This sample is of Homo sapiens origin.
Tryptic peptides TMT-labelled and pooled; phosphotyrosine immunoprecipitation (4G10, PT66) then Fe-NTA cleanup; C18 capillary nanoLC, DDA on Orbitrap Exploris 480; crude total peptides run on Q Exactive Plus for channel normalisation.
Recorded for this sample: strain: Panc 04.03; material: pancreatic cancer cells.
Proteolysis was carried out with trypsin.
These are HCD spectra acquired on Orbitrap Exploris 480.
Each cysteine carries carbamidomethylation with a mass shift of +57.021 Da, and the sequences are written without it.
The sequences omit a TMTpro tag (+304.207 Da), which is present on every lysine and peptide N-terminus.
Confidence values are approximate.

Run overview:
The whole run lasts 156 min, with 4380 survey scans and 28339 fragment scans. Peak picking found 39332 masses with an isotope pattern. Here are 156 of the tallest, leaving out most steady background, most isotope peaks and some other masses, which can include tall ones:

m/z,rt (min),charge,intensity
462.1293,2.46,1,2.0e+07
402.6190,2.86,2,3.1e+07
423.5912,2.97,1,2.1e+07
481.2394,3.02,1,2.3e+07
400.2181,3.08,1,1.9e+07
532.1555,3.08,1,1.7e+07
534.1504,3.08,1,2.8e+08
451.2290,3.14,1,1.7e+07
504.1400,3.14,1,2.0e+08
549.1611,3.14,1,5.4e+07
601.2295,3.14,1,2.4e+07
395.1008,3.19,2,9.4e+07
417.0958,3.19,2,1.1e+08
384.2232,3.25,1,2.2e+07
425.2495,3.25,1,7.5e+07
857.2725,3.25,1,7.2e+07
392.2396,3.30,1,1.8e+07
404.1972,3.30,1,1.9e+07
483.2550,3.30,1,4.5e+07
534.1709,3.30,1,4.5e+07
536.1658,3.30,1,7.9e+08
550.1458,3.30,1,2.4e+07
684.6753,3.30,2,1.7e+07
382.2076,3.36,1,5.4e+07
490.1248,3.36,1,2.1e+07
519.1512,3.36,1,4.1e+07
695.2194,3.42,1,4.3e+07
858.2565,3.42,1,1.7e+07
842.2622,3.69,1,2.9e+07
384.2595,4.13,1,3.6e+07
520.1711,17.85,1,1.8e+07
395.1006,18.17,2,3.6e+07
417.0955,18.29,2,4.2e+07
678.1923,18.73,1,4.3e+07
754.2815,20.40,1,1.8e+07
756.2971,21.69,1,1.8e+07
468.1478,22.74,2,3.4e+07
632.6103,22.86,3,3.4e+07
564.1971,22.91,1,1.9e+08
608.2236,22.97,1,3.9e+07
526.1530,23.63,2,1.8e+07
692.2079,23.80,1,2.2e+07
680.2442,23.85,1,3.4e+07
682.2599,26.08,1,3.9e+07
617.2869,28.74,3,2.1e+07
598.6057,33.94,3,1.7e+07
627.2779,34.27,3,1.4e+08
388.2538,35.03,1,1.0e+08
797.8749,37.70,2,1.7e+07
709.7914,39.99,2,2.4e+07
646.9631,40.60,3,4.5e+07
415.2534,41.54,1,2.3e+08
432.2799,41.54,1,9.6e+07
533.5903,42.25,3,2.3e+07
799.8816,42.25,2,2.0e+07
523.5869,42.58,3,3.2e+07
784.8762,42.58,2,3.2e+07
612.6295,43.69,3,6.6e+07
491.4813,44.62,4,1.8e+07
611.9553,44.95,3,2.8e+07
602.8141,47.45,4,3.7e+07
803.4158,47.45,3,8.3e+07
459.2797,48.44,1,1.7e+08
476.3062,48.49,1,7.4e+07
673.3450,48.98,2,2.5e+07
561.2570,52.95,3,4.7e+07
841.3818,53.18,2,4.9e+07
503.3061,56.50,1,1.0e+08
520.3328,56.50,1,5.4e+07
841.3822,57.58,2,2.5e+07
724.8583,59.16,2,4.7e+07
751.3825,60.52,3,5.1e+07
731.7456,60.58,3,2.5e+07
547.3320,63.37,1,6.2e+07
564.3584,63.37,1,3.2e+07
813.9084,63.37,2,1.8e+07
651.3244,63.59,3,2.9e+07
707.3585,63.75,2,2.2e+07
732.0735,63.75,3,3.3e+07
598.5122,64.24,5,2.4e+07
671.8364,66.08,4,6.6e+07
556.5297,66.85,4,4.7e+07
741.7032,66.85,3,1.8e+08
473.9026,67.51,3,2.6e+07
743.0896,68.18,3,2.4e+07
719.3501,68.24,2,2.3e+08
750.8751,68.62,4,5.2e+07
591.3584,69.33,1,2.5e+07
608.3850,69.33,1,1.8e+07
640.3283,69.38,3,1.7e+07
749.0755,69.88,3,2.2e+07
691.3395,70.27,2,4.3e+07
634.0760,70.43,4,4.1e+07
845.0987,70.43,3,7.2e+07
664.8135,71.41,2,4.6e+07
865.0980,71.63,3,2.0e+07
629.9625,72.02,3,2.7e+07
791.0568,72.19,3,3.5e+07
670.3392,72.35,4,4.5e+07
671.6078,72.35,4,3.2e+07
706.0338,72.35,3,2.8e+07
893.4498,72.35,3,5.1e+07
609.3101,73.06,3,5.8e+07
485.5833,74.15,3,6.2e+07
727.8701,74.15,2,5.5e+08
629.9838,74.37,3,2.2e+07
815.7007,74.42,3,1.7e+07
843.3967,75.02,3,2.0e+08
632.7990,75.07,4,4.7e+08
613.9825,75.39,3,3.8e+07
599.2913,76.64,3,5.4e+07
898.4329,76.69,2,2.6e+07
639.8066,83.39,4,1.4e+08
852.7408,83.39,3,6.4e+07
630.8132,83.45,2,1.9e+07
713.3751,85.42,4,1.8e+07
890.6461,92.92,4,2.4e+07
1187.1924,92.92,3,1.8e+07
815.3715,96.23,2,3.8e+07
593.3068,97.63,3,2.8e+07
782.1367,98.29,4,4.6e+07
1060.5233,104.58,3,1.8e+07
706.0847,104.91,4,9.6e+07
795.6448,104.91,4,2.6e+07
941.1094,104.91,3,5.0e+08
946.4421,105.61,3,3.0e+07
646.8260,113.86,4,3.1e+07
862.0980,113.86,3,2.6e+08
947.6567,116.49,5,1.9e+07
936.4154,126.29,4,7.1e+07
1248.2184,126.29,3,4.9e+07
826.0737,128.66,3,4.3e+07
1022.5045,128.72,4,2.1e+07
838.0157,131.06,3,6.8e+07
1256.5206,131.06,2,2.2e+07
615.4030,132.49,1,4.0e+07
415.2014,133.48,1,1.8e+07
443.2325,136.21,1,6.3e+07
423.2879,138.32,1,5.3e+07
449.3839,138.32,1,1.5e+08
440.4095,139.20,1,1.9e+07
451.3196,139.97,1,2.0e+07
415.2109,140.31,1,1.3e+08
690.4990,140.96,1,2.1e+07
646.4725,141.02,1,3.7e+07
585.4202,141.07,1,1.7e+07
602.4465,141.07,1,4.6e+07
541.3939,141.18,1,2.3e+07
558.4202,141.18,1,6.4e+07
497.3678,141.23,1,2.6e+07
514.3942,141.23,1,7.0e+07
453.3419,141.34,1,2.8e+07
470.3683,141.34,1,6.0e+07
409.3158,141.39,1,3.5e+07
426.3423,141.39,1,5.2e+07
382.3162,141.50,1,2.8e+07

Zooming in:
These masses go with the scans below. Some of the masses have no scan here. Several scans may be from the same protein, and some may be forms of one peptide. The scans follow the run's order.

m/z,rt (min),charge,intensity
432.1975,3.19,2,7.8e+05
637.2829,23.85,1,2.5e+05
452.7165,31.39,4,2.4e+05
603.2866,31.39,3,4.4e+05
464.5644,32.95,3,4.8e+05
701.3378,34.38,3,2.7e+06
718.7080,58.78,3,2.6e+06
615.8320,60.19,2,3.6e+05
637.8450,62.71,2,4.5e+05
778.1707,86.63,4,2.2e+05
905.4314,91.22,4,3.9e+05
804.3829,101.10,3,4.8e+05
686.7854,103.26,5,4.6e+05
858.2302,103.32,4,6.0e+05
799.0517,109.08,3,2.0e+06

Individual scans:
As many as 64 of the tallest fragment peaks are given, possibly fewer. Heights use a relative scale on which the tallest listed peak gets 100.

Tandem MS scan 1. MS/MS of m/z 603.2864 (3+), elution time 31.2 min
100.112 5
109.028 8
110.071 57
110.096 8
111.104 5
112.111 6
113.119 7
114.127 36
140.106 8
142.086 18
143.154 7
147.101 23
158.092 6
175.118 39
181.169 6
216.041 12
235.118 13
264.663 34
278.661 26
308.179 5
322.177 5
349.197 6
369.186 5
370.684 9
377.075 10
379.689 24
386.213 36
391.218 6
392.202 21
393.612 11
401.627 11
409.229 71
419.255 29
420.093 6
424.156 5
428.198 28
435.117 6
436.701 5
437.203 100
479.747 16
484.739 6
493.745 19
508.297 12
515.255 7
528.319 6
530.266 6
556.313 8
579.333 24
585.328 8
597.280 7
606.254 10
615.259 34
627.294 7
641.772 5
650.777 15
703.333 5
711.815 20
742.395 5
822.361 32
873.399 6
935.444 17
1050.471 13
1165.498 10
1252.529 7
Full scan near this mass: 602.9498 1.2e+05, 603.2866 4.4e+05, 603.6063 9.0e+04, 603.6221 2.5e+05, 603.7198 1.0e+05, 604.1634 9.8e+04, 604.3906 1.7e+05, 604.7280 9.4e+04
Fragment assignments: 110.071 Imm-H, 158.092 y1-NH3, 175.118 y1, 216.041 Imm-Y(ph), 235.118 PH internal, 278.661 b3^2, 322.177 b4^2, 370.684 b5-H2O^2, 379.689 b5^2, 391.218 y3-H2O, 392.202 y3-NH3, 409.229 y3, 419.255 b2, 428.198 b6-H2O^2, 437.203 b6^2, 484.739 b7-H2O^2, 493.745 b7^2, 508.297 y4, 528.319 a3, 556.313 b3, 579.333 y5, 597.280 precursor-H2O^3, 606.254 b8-H2O^2, 615.259 b8^2, 641.772 b9-H2O^2, 650.777 b9^2, 822.361 y6, 873.399 b6, 935.444 y7, 1050.471 y8, 1165.498 y9, 1252.529 y10
Candidate: GGHSDDLY[Phospho]AVPHR, probability 99%
Protein: Centrosomal protein of 89 kDa (CEP89, Q96ST8)

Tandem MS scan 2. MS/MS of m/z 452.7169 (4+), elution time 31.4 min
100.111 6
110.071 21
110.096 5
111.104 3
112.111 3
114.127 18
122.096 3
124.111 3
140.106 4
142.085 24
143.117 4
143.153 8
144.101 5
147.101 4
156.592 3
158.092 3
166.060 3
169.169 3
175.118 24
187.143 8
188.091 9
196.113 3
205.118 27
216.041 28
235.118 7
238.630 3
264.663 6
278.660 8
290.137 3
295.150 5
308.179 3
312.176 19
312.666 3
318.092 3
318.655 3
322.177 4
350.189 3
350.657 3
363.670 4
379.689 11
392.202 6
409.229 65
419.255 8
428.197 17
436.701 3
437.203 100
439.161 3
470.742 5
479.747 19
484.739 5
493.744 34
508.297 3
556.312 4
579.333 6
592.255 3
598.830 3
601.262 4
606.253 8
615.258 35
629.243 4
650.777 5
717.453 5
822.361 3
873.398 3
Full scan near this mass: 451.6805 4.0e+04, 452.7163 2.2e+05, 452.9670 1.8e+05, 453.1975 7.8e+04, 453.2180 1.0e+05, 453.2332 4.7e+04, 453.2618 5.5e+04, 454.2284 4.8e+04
Same neutral mass as scan 1, at another charge and at about the same time. The peaks in common include that scan's b7^2, b8^2, b9^2, y1, y3, y4, y5 and y6.
Fragment assignments: 110.071 Imm-H, 156.592 y2^2, 158.092 y1-NH3, 175.118 y1, 205.118 y3^2, 216.041 Imm-Y(ph), 235.118 PH internal, 278.660 b3^2, 295.150 y2-NH3, 312.176 y2, 318.092 SDD internal, 322.177 b4^2, 379.689 b5^2, 392.202 y3-NH3, 409.229 y3, 419.255 b2, 428.197 b6-H2O^2, 437.203 b6^2, 484.739 b7-H2O^2, 493.744 b7^2, 508.297 y4, 556.312 b3, 579.333 y5, 606.253 b8-H2O^2, 615.258 b8^2, 650.777 b9^2, 822.361 y6, 873.398 b6
Candidate: GGHSDDLY[Phospho]AVPHR, probability 99%
Protein: Centrosomal protein of 89 kDa (CEP89, Q96ST8)

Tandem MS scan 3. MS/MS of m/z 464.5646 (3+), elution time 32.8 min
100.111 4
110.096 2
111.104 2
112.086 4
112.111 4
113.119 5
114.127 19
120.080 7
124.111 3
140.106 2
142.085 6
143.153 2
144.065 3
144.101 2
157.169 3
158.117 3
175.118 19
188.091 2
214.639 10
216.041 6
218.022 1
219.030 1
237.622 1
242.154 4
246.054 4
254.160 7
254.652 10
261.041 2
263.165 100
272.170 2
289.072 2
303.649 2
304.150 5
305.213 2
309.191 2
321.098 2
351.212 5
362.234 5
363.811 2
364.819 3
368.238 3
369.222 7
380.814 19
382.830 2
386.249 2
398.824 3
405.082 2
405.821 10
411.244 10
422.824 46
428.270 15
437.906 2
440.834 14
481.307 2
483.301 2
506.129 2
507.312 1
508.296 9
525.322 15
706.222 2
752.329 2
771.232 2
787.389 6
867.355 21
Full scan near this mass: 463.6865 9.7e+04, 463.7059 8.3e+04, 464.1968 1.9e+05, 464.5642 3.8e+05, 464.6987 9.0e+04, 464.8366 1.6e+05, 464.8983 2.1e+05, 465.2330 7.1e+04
Fragment assignments: 112.086 Imm-R-NH3, 120.080 Imm-F, 175.118 y1, 214.639 y3^2, 216.041 Imm-Y(ph), 254.160 PR internal, 254.652 y4-NH3^2, 263.165 y4^2, 305.213 cleaved tag, 351.212 PPR internal, 362.234 b1, 411.244 y3-NH3, 428.270 y3, 481.307 a2, 506.129 FY[Phospho]D internal, 507.312 y4-H2O, 508.296 y4-NH3, 525.322 y4, 752.329 b3, 867.355 b4
Candidate: GFY[Phospho]DPPRR, probability 99%
Protein: Heterogeneous nuclear ribonucleoprotein H3 (HNRNPH3, P31942)

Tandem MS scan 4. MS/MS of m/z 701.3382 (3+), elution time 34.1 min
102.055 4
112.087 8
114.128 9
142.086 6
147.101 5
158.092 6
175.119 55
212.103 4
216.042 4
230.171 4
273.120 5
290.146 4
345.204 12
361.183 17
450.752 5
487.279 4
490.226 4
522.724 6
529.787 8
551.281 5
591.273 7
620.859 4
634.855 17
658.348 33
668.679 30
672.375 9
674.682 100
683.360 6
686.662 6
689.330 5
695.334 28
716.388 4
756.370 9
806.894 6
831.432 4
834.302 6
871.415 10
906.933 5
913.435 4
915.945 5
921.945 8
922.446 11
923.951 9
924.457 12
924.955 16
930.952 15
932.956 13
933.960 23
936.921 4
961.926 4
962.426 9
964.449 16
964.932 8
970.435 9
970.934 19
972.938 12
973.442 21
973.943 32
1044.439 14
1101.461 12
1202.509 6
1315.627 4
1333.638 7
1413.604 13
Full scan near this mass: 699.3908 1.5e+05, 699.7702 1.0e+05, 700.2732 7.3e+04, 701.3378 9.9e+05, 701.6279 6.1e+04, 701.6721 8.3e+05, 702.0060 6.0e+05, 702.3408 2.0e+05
Fragment assignments: 102.055 Imm-E, 112.087 Imm-R-NH3, 158.092 y1-NH3, 175.119 y1, 212.103 PN internal, 216.042 Imm-Y(ph), 273.120 y2-NH3, 290.146 y2, 345.204 b4^2, 361.183 y3, 450.752 b6^2, 490.226 y4, 522.724 y8^2, 529.787 b8^2, 591.273 y5, 634.855 b10^2, 668.679 precursor-H3PO4^3, 672.375 b4-NH3, 695.334 precursor-H2O^3, 756.370 b11^2, 806.894 b12^2, 834.302 y6, 871.415 b13^2, 906.933 b14^2, 964.449 b15^2, 1044.439 y8, 1101.461 y9, 1202.509 y10, 1413.604 y12
Candidate: GGNRPNTGPLY[Phospho]TEADR, probability 99%
Protein: Pleckstrin homology domain-containing family A member 5 (PLEKHA5, Q9HAU0)

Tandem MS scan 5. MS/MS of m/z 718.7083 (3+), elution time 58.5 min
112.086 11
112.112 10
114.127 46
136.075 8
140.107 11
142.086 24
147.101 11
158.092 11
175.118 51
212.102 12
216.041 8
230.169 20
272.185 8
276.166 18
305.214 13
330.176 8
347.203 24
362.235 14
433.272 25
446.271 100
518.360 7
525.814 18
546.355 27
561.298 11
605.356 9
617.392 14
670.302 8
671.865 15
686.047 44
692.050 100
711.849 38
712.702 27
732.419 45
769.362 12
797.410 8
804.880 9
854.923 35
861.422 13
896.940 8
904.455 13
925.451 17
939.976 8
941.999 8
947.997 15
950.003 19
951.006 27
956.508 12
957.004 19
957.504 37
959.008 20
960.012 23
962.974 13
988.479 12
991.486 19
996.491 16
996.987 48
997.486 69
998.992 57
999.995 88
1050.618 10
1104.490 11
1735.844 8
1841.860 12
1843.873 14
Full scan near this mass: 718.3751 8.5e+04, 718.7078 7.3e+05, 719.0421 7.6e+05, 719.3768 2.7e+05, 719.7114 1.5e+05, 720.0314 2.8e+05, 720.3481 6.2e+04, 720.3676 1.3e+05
Fragment assignments: 112.086 Imm-R-NH3, 136.075 Imm-Y, 158.092 y1-NH3, 175.118 y1, 216.041 Imm-Y(ph), 276.166 y2, 305.214 cleaved tag, 330.176 y3-NH3, 347.203 y3, 362.235 b1, 433.272 b2, 446.271 y4, 518.360 a3, 525.814 y7^2, 546.355 b3, 561.298 y5, 605.356 GKD internal, 617.392 b4, 686.047 precursor-H3PO4^3, 711.849 y9^2, 712.702 precursor-H2O^3, 732.419 b5, 769.362 y10^2, 797.410 b9^2, 804.880 y11^2, 854.923 b10^2, 861.422 y12^2, 896.940 y13^2, 904.455 b11^2, 939.976 b12^2, 1050.618 y7, 1104.490 b7
Candidate: GALADY[Phospho]EGKDVATR, probability 99%
Protein: Zinc finger protein 185 (ZNF185, O15231)

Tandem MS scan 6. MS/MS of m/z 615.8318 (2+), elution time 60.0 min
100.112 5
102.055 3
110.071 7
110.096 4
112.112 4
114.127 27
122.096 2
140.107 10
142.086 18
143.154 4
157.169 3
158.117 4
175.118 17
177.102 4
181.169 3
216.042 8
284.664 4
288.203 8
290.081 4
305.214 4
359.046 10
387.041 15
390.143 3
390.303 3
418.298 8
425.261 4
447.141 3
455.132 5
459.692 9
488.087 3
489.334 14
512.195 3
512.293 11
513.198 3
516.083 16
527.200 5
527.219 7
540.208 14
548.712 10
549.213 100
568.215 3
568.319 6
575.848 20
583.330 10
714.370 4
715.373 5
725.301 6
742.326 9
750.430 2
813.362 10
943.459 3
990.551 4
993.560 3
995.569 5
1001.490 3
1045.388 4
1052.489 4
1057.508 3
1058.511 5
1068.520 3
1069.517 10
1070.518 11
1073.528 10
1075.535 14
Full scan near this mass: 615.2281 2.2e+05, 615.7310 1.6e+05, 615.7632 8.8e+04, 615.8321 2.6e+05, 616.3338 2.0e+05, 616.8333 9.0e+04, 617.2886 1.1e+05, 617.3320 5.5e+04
Fragment assignments: 175.118 y1, 216.042 Imm-Y(ph), 288.203 y2, 305.214 cleaved tag, 390.303 a1, 418.298 b1, 489.334 b2, 725.301 y5-NH3, 742.326 y5, 813.362 y6, 943.459 b5
Candidate: LAPY[Phospho]NIR, probability 90%
Protein: Zinc finger protein 185 (ZNF185, O15231)

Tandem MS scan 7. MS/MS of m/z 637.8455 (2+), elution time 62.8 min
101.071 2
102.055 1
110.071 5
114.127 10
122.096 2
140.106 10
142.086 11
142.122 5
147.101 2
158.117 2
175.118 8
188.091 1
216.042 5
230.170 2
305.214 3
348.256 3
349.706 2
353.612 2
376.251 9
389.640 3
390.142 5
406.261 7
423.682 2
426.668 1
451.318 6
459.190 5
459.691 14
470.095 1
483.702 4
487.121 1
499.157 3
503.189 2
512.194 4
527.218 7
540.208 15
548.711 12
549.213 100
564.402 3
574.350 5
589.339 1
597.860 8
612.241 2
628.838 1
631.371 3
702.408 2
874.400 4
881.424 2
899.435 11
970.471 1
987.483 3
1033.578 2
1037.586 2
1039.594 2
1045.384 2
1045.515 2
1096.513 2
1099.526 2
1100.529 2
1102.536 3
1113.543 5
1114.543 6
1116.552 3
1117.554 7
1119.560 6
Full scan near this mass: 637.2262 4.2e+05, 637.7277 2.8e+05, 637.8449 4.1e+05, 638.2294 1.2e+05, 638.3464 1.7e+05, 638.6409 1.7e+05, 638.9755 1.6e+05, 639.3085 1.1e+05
Fragment assignments: 175.118 y1, 216.042 Imm-Y(ph), 305.214 cleaved tag, 348.256 a1, 376.251 b1, 574.350 b3, 628.838 precursor-H2O^2, 631.371 b4, 874.400 b5, 881.424 y7-H2O, 899.435 y7, 987.483 b6
Candidate: APTGY[Phospho]IIR, probability 90%
Protein: Zinc finger protein 185 (ZNF185, O15231)

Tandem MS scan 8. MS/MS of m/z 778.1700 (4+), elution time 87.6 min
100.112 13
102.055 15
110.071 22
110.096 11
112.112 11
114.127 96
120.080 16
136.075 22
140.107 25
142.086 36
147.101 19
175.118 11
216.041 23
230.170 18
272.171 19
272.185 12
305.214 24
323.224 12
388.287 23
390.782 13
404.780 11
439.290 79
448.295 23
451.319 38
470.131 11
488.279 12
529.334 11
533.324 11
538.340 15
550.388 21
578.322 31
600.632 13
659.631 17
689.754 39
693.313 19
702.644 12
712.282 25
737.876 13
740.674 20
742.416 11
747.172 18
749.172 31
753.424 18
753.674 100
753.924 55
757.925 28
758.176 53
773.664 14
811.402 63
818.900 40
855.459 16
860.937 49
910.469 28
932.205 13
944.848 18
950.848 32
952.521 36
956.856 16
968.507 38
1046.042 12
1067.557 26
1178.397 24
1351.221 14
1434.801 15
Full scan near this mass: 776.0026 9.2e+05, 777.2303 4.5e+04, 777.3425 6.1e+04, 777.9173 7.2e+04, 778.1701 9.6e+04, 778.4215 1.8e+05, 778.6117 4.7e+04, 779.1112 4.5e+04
Fragment assignments: 102.055 Imm-E, 136.075 Imm-Y, 216.041 Imm-Y(ph), 305.214 cleaved tag, 404.780 b2^2, 439.290 b3-H3PO4^2, 451.319 y1, 488.279 b3^2, 538.340 b5-H3PO4^2, 578.322 b5-H2O^2, 753.424 precursor-H3PO4^4, 753.674 precursor-H3PO4^4 iso1, 753.924 precursor-H3PO4^4 iso2, 773.664 precursor-NH3^4, 855.459 y12^2, 968.507 y14^2, 1046.042 b14-H3PO4^2, 1067.557 y16^2, 1434.801 y9
Candidate: AKS[Phospho]PTPESSTIASY[Phospho]VTLRK isolated at M+1, probability 60%
Protein: Pleckstrin homology domain-containing family A member 5 (PLEKHA5, Q9HAU0), if the peptide is right

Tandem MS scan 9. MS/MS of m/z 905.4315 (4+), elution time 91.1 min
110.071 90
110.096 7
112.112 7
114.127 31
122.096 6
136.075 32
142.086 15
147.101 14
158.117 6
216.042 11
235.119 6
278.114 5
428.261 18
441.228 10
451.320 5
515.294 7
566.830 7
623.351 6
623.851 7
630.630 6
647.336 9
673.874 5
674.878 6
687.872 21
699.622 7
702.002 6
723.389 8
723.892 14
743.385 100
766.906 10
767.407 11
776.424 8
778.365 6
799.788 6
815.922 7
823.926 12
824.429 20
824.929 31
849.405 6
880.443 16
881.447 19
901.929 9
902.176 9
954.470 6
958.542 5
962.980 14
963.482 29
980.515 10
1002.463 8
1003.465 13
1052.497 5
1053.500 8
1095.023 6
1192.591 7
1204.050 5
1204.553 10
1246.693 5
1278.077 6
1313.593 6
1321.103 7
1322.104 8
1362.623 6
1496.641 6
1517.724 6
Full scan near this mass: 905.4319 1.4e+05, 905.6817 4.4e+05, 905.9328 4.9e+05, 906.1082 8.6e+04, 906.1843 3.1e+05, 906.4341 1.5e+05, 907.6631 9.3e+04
Fragment assignments: 110.071 Imm-H, 136.075 Imm-Y, 216.042 Imm-Y(ph), 235.119 HP internal, 428.261 y4, 515.294 y5, 623.351 b8^2, 623.851 b8^2 iso1, 687.872 b9^2, 723.389 b10^2, 723.892 b10^2 iso1, 743.385 y7, 766.906 b11^2, 767.407 b11^2 iso1, 823.926 b12^2, 824.429 b12^2 iso1, 824.929 b12^2 iso2, 880.443 y8, 1002.463 b14^2
Candidate: ERPISMINEASNY[Phospho]NVTSDYAVHPMSPVGR, probability 65% / ERPISMINEASNYNVTSDY[Phospho]AVHPMSPVGR, probability 25%
Positional isomers that this scan does not fully resolve.
Protein: Pleckstrin homology domain-containing family A member 5 (PLEKHA5, Q9HAU0)

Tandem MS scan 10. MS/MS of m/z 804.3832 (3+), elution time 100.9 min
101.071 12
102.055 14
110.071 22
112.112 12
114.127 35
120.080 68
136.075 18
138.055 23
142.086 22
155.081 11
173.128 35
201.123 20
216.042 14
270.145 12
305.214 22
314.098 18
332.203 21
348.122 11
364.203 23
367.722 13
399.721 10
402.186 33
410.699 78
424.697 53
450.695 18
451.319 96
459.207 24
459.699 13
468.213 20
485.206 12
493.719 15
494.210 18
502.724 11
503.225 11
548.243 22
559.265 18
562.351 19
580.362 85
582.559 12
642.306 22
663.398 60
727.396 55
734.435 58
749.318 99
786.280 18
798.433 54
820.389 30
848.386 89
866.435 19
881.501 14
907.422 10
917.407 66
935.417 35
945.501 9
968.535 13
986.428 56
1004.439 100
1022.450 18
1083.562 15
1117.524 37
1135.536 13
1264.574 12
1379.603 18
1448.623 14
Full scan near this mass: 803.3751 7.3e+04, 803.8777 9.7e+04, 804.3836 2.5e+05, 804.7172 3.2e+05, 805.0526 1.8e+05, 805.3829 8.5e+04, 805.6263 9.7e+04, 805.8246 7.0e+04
Fragment assignments: 102.055 Imm-E, 120.080 Imm-F, 136.075 Imm-Y, 173.128 SI-CO internal, 201.123 SI internal, 216.042 Imm-Y(ph), 305.214 cleaved tag, 332.203 y3-CH4SO^2, 348.122 AM[Oxidation]E internal, 364.203 y3^2, 367.722 y4-CH4SO^2, 399.721 y4^2, 451.319 y1, 548.243 b1, 562.351 y2-H2O, 580.362 y2, 663.398 y3-CH4SO, 727.396 y3, 734.435 y4-CH4SO, 749.318 b3, 798.433 y4, 820.389 a4, 848.386 b4, 881.501 y5-CH4SO, 907.422 a5, 917.407 b5-H2O, 935.417 b5, 945.501 y5, 968.535 y6-CH4SO, 1004.439 b6-H2O, 1022.450 b6, 1083.562 y7-CH4SO, 1117.524 b7-H2O, 1135.536 b7, 1264.574 b8, 1379.603 b9, 1448.623 b10-H2O
Candidate: Y[Phospho]SNVSSIEDSFAM[Oxidation]EK, probability 99%
Protein: Zinc finger protein 185 (ZNF185, O15231)

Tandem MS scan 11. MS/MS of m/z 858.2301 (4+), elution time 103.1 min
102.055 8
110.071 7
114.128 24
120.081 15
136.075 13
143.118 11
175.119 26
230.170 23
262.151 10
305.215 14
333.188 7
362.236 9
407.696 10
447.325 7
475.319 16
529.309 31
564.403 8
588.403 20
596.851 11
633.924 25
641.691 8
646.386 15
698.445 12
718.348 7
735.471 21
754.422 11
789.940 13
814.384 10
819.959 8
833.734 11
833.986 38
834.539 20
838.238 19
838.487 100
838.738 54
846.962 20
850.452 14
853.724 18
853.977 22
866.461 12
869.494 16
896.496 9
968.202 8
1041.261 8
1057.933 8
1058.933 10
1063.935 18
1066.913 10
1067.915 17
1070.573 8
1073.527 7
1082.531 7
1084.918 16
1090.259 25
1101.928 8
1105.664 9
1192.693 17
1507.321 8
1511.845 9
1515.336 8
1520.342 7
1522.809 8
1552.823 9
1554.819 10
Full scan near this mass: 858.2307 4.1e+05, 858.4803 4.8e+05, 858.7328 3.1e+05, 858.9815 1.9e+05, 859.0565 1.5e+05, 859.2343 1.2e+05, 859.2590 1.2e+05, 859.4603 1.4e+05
Fragment assignments: 102.055 Imm-E, 120.081 Imm-F, 136.075 Imm-Y, 175.119 y1, 305.215 cleaved tag, 333.188 y3, 362.236 b1, 447.325 a2, 475.319 b2, 529.309 y5, 588.403 b3, 596.851 y9^2, 633.924 b6^2, 646.386 y10^2, 698.445 b7^2, 735.471 b4, 754.422 y12^2, 789.940 y13^2, 819.959 b8^2, 833.734 precursor-H3PO4^4, 833.986 precursor-H3PO4^4 iso1, 834.539 b5, 846.962 y14^2, 853.724 precursor-H2O^4, 853.977 precursor-NH3^4, 869.494 b9^2, 896.496 y15^2, 1073.527 y17-H2O^2, 1082.531 y17^2, 1105.664 y8, 1192.693 y9
Candidate: GILFVKEY[Phospho]VNASEVSSGKPVSAR, probability 99%
Protein: Zinc finger protein 185 (ZNF185, O15231)

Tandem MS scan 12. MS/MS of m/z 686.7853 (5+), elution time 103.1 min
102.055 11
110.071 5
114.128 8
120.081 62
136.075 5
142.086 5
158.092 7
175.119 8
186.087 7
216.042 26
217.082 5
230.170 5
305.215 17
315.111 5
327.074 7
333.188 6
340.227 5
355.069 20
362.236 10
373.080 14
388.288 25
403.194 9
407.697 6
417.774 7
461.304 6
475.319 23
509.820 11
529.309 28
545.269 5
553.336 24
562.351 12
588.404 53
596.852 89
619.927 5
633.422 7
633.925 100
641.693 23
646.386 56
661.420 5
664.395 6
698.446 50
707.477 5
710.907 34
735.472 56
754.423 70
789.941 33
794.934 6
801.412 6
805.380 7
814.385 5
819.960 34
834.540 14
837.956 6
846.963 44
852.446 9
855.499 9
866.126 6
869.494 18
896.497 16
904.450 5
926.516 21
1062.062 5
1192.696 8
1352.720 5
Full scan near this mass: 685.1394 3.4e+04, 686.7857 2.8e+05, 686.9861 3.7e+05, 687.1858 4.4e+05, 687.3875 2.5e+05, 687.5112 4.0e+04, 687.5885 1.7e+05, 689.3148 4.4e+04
The same neutral mass as scan 11, in a different charge state and at about the same time. The peaks in common include that scan's y5, y9, y9^2, y10^2, y12^2, y13^2, y14^2 and y15^2.
Fragment assignments: 102.055 Imm-E, 120.081 Imm-F, 136.075 Imm-Y, 158.092 y1-NH3, 175.119 y1, 186.087 NA internal, 216.042 Imm-Y(ph), 217.082 SE internal, 305.215 cleaved tag, 333.188 y3, 355.069 EY[Phospho]-H2O internal, 362.236 b1, 373.080 EY[Phospho] internal, 475.319 b2, 509.820 y7^2, 529.309 y5, 553.336 y8^2, 562.351 KE internal, 588.404 b3, 596.852 y9^2, 633.925 b6^2, 646.386 y10^2, 661.420 VKE internal, 664.395 SSGK internal, 698.446 b7^2, 707.477 a4, 710.907 y11^2, 735.472 b4, 754.423 y12^2, 789.941 y13^2, 805.380 KEY[Phospho] internal, 819.960 b8^2, 834.540 b5, 837.956 y14-H2O^2, 846.963 y14^2, 866.126 y18^3, 869.494 b9^2, 896.497 y15^2, 904.450 VKEY[Phospho] internal, 926.516 b10^2, 1192.696 y9
Candidate: GILFVKEY[Phospho]VNASEVSSGKPVSAR, probability 99%
Protein: Zinc finger protein 185 (ZNF185, O15231)

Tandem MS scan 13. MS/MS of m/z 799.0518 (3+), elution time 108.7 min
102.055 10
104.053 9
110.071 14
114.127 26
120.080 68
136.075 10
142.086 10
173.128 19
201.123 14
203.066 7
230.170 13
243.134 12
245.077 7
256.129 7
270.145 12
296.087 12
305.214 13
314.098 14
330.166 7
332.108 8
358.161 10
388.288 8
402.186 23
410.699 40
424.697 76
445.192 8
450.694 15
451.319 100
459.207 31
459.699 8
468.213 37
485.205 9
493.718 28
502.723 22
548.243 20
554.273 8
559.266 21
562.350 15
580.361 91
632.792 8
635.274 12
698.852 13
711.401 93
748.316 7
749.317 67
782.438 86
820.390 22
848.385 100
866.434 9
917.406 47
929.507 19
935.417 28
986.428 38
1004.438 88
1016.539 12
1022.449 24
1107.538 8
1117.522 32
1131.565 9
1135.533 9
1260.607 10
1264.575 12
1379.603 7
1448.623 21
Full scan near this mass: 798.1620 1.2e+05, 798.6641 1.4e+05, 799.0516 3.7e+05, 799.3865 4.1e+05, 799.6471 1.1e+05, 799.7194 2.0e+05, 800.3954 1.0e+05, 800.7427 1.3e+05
Compared with scan 10, the neutral mass is about 15.99 Da lighter. Shared peaks include scan 10's b4, b5, b6, b7, b8, b9, y1 and y2. Shifted by that mass: that scan's y3 to 711.401, y4 to 782.438, y5 to 929.507.
Fragment assignments: 102.055 Imm-E, 104.053 Imm-M, 120.080 Imm-F, 136.075 Imm-Y, 173.128 SI-CO internal, 201.123 SI internal, 203.066 DS internal, 243.134 IE internal, 245.077 ED internal, 305.214 cleaved tag, 314.098 EDS-H2O internal, 330.166 SIE internal, 332.108 EDS internal, 358.161 IED internal, 445.192 SIED internal, 451.319 y1, 548.243 b1, 562.350 y2-H2O, 580.361 y2, 635.274 b2, 711.401 y3, 749.317 b3, 782.438 y4, 820.390 a4, 848.385 b4, 917.406 b5-H2O, 929.507 y5, 935.417 b5, 1004.438 b6-H2O, 1016.539 y6, 1022.449 b6, 1107.538 a7, 1117.522 b7-H2O, 1131.565 y7, 1135.533 b7, 1260.607 y8, 1264.575 b8, 1379.603 b9, 1448.623 b10-H2O
Candidate: Y[Phospho]SNVSSIEDSFAMEK, probability 99%
Protein: Zinc finger protein 185 (ZNF185, O15231)

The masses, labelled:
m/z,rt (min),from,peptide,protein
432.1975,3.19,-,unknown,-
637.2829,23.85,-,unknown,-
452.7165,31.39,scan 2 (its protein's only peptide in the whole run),GGHSDDLY[Phospho]AVPHR,CEP89 (rests on one peptide)
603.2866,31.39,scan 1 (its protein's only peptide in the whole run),GGHSDDLY[Phospho]AVPHR,CEP89 (rests on one peptide)
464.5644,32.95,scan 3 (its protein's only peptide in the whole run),GFY[Phospho]DPPRR,HNRNPH3 (rests on one peptide)
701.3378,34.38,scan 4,GGNRPNTGPLY[Phospho]TEADR,PLEKHA5
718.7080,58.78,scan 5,GALADY[Phospho]EGKDVATR,ZNF185
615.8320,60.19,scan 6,LAPY[Phospho]NIR,ZNF185
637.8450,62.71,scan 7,APTGY[Phospho]IIR,ZNF185
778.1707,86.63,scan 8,AKS[Phospho]PTPESSTIASY[Phospho]VTLRK isolated at M+1 (uncertain),"PLEKHA5, if the peptide is right"
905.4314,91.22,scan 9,ERPISMINEASNY[Phospho]NVTSDYAVHPMSPVGR (site uncertain),PLEKHA5
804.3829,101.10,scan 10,Y[Phospho]SNVSSIEDSFAM[Oxidation]EK,ZNF185
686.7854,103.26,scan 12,GILFVKEY[Phospho]VNASEVSSGKPVSAR,ZNF185
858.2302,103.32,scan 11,GILFVKEY[Phospho]VNASEVSSGKPVSAR,ZNF185
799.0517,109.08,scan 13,Y[Phospho]SNVSSIEDSFAMEK,ZNF185

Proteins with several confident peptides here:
- Scans 4 and 9: 2 peptides of Pleckstrin homology domain-containing family A member 5 (PLEKHA5, Q9HAU0). These scans cover residues 116-144 and 388-403 of its 1116 residues. Scan 8 may belong here too.
- Scans 5, 6, 7, 10, 11, 12 and 13: 5 peptides of Zinc finger protein 185 (ZNF185, O15231). These scans cover residues 81-88, 144-150, 403-416 and 574-611 of its 689 residues.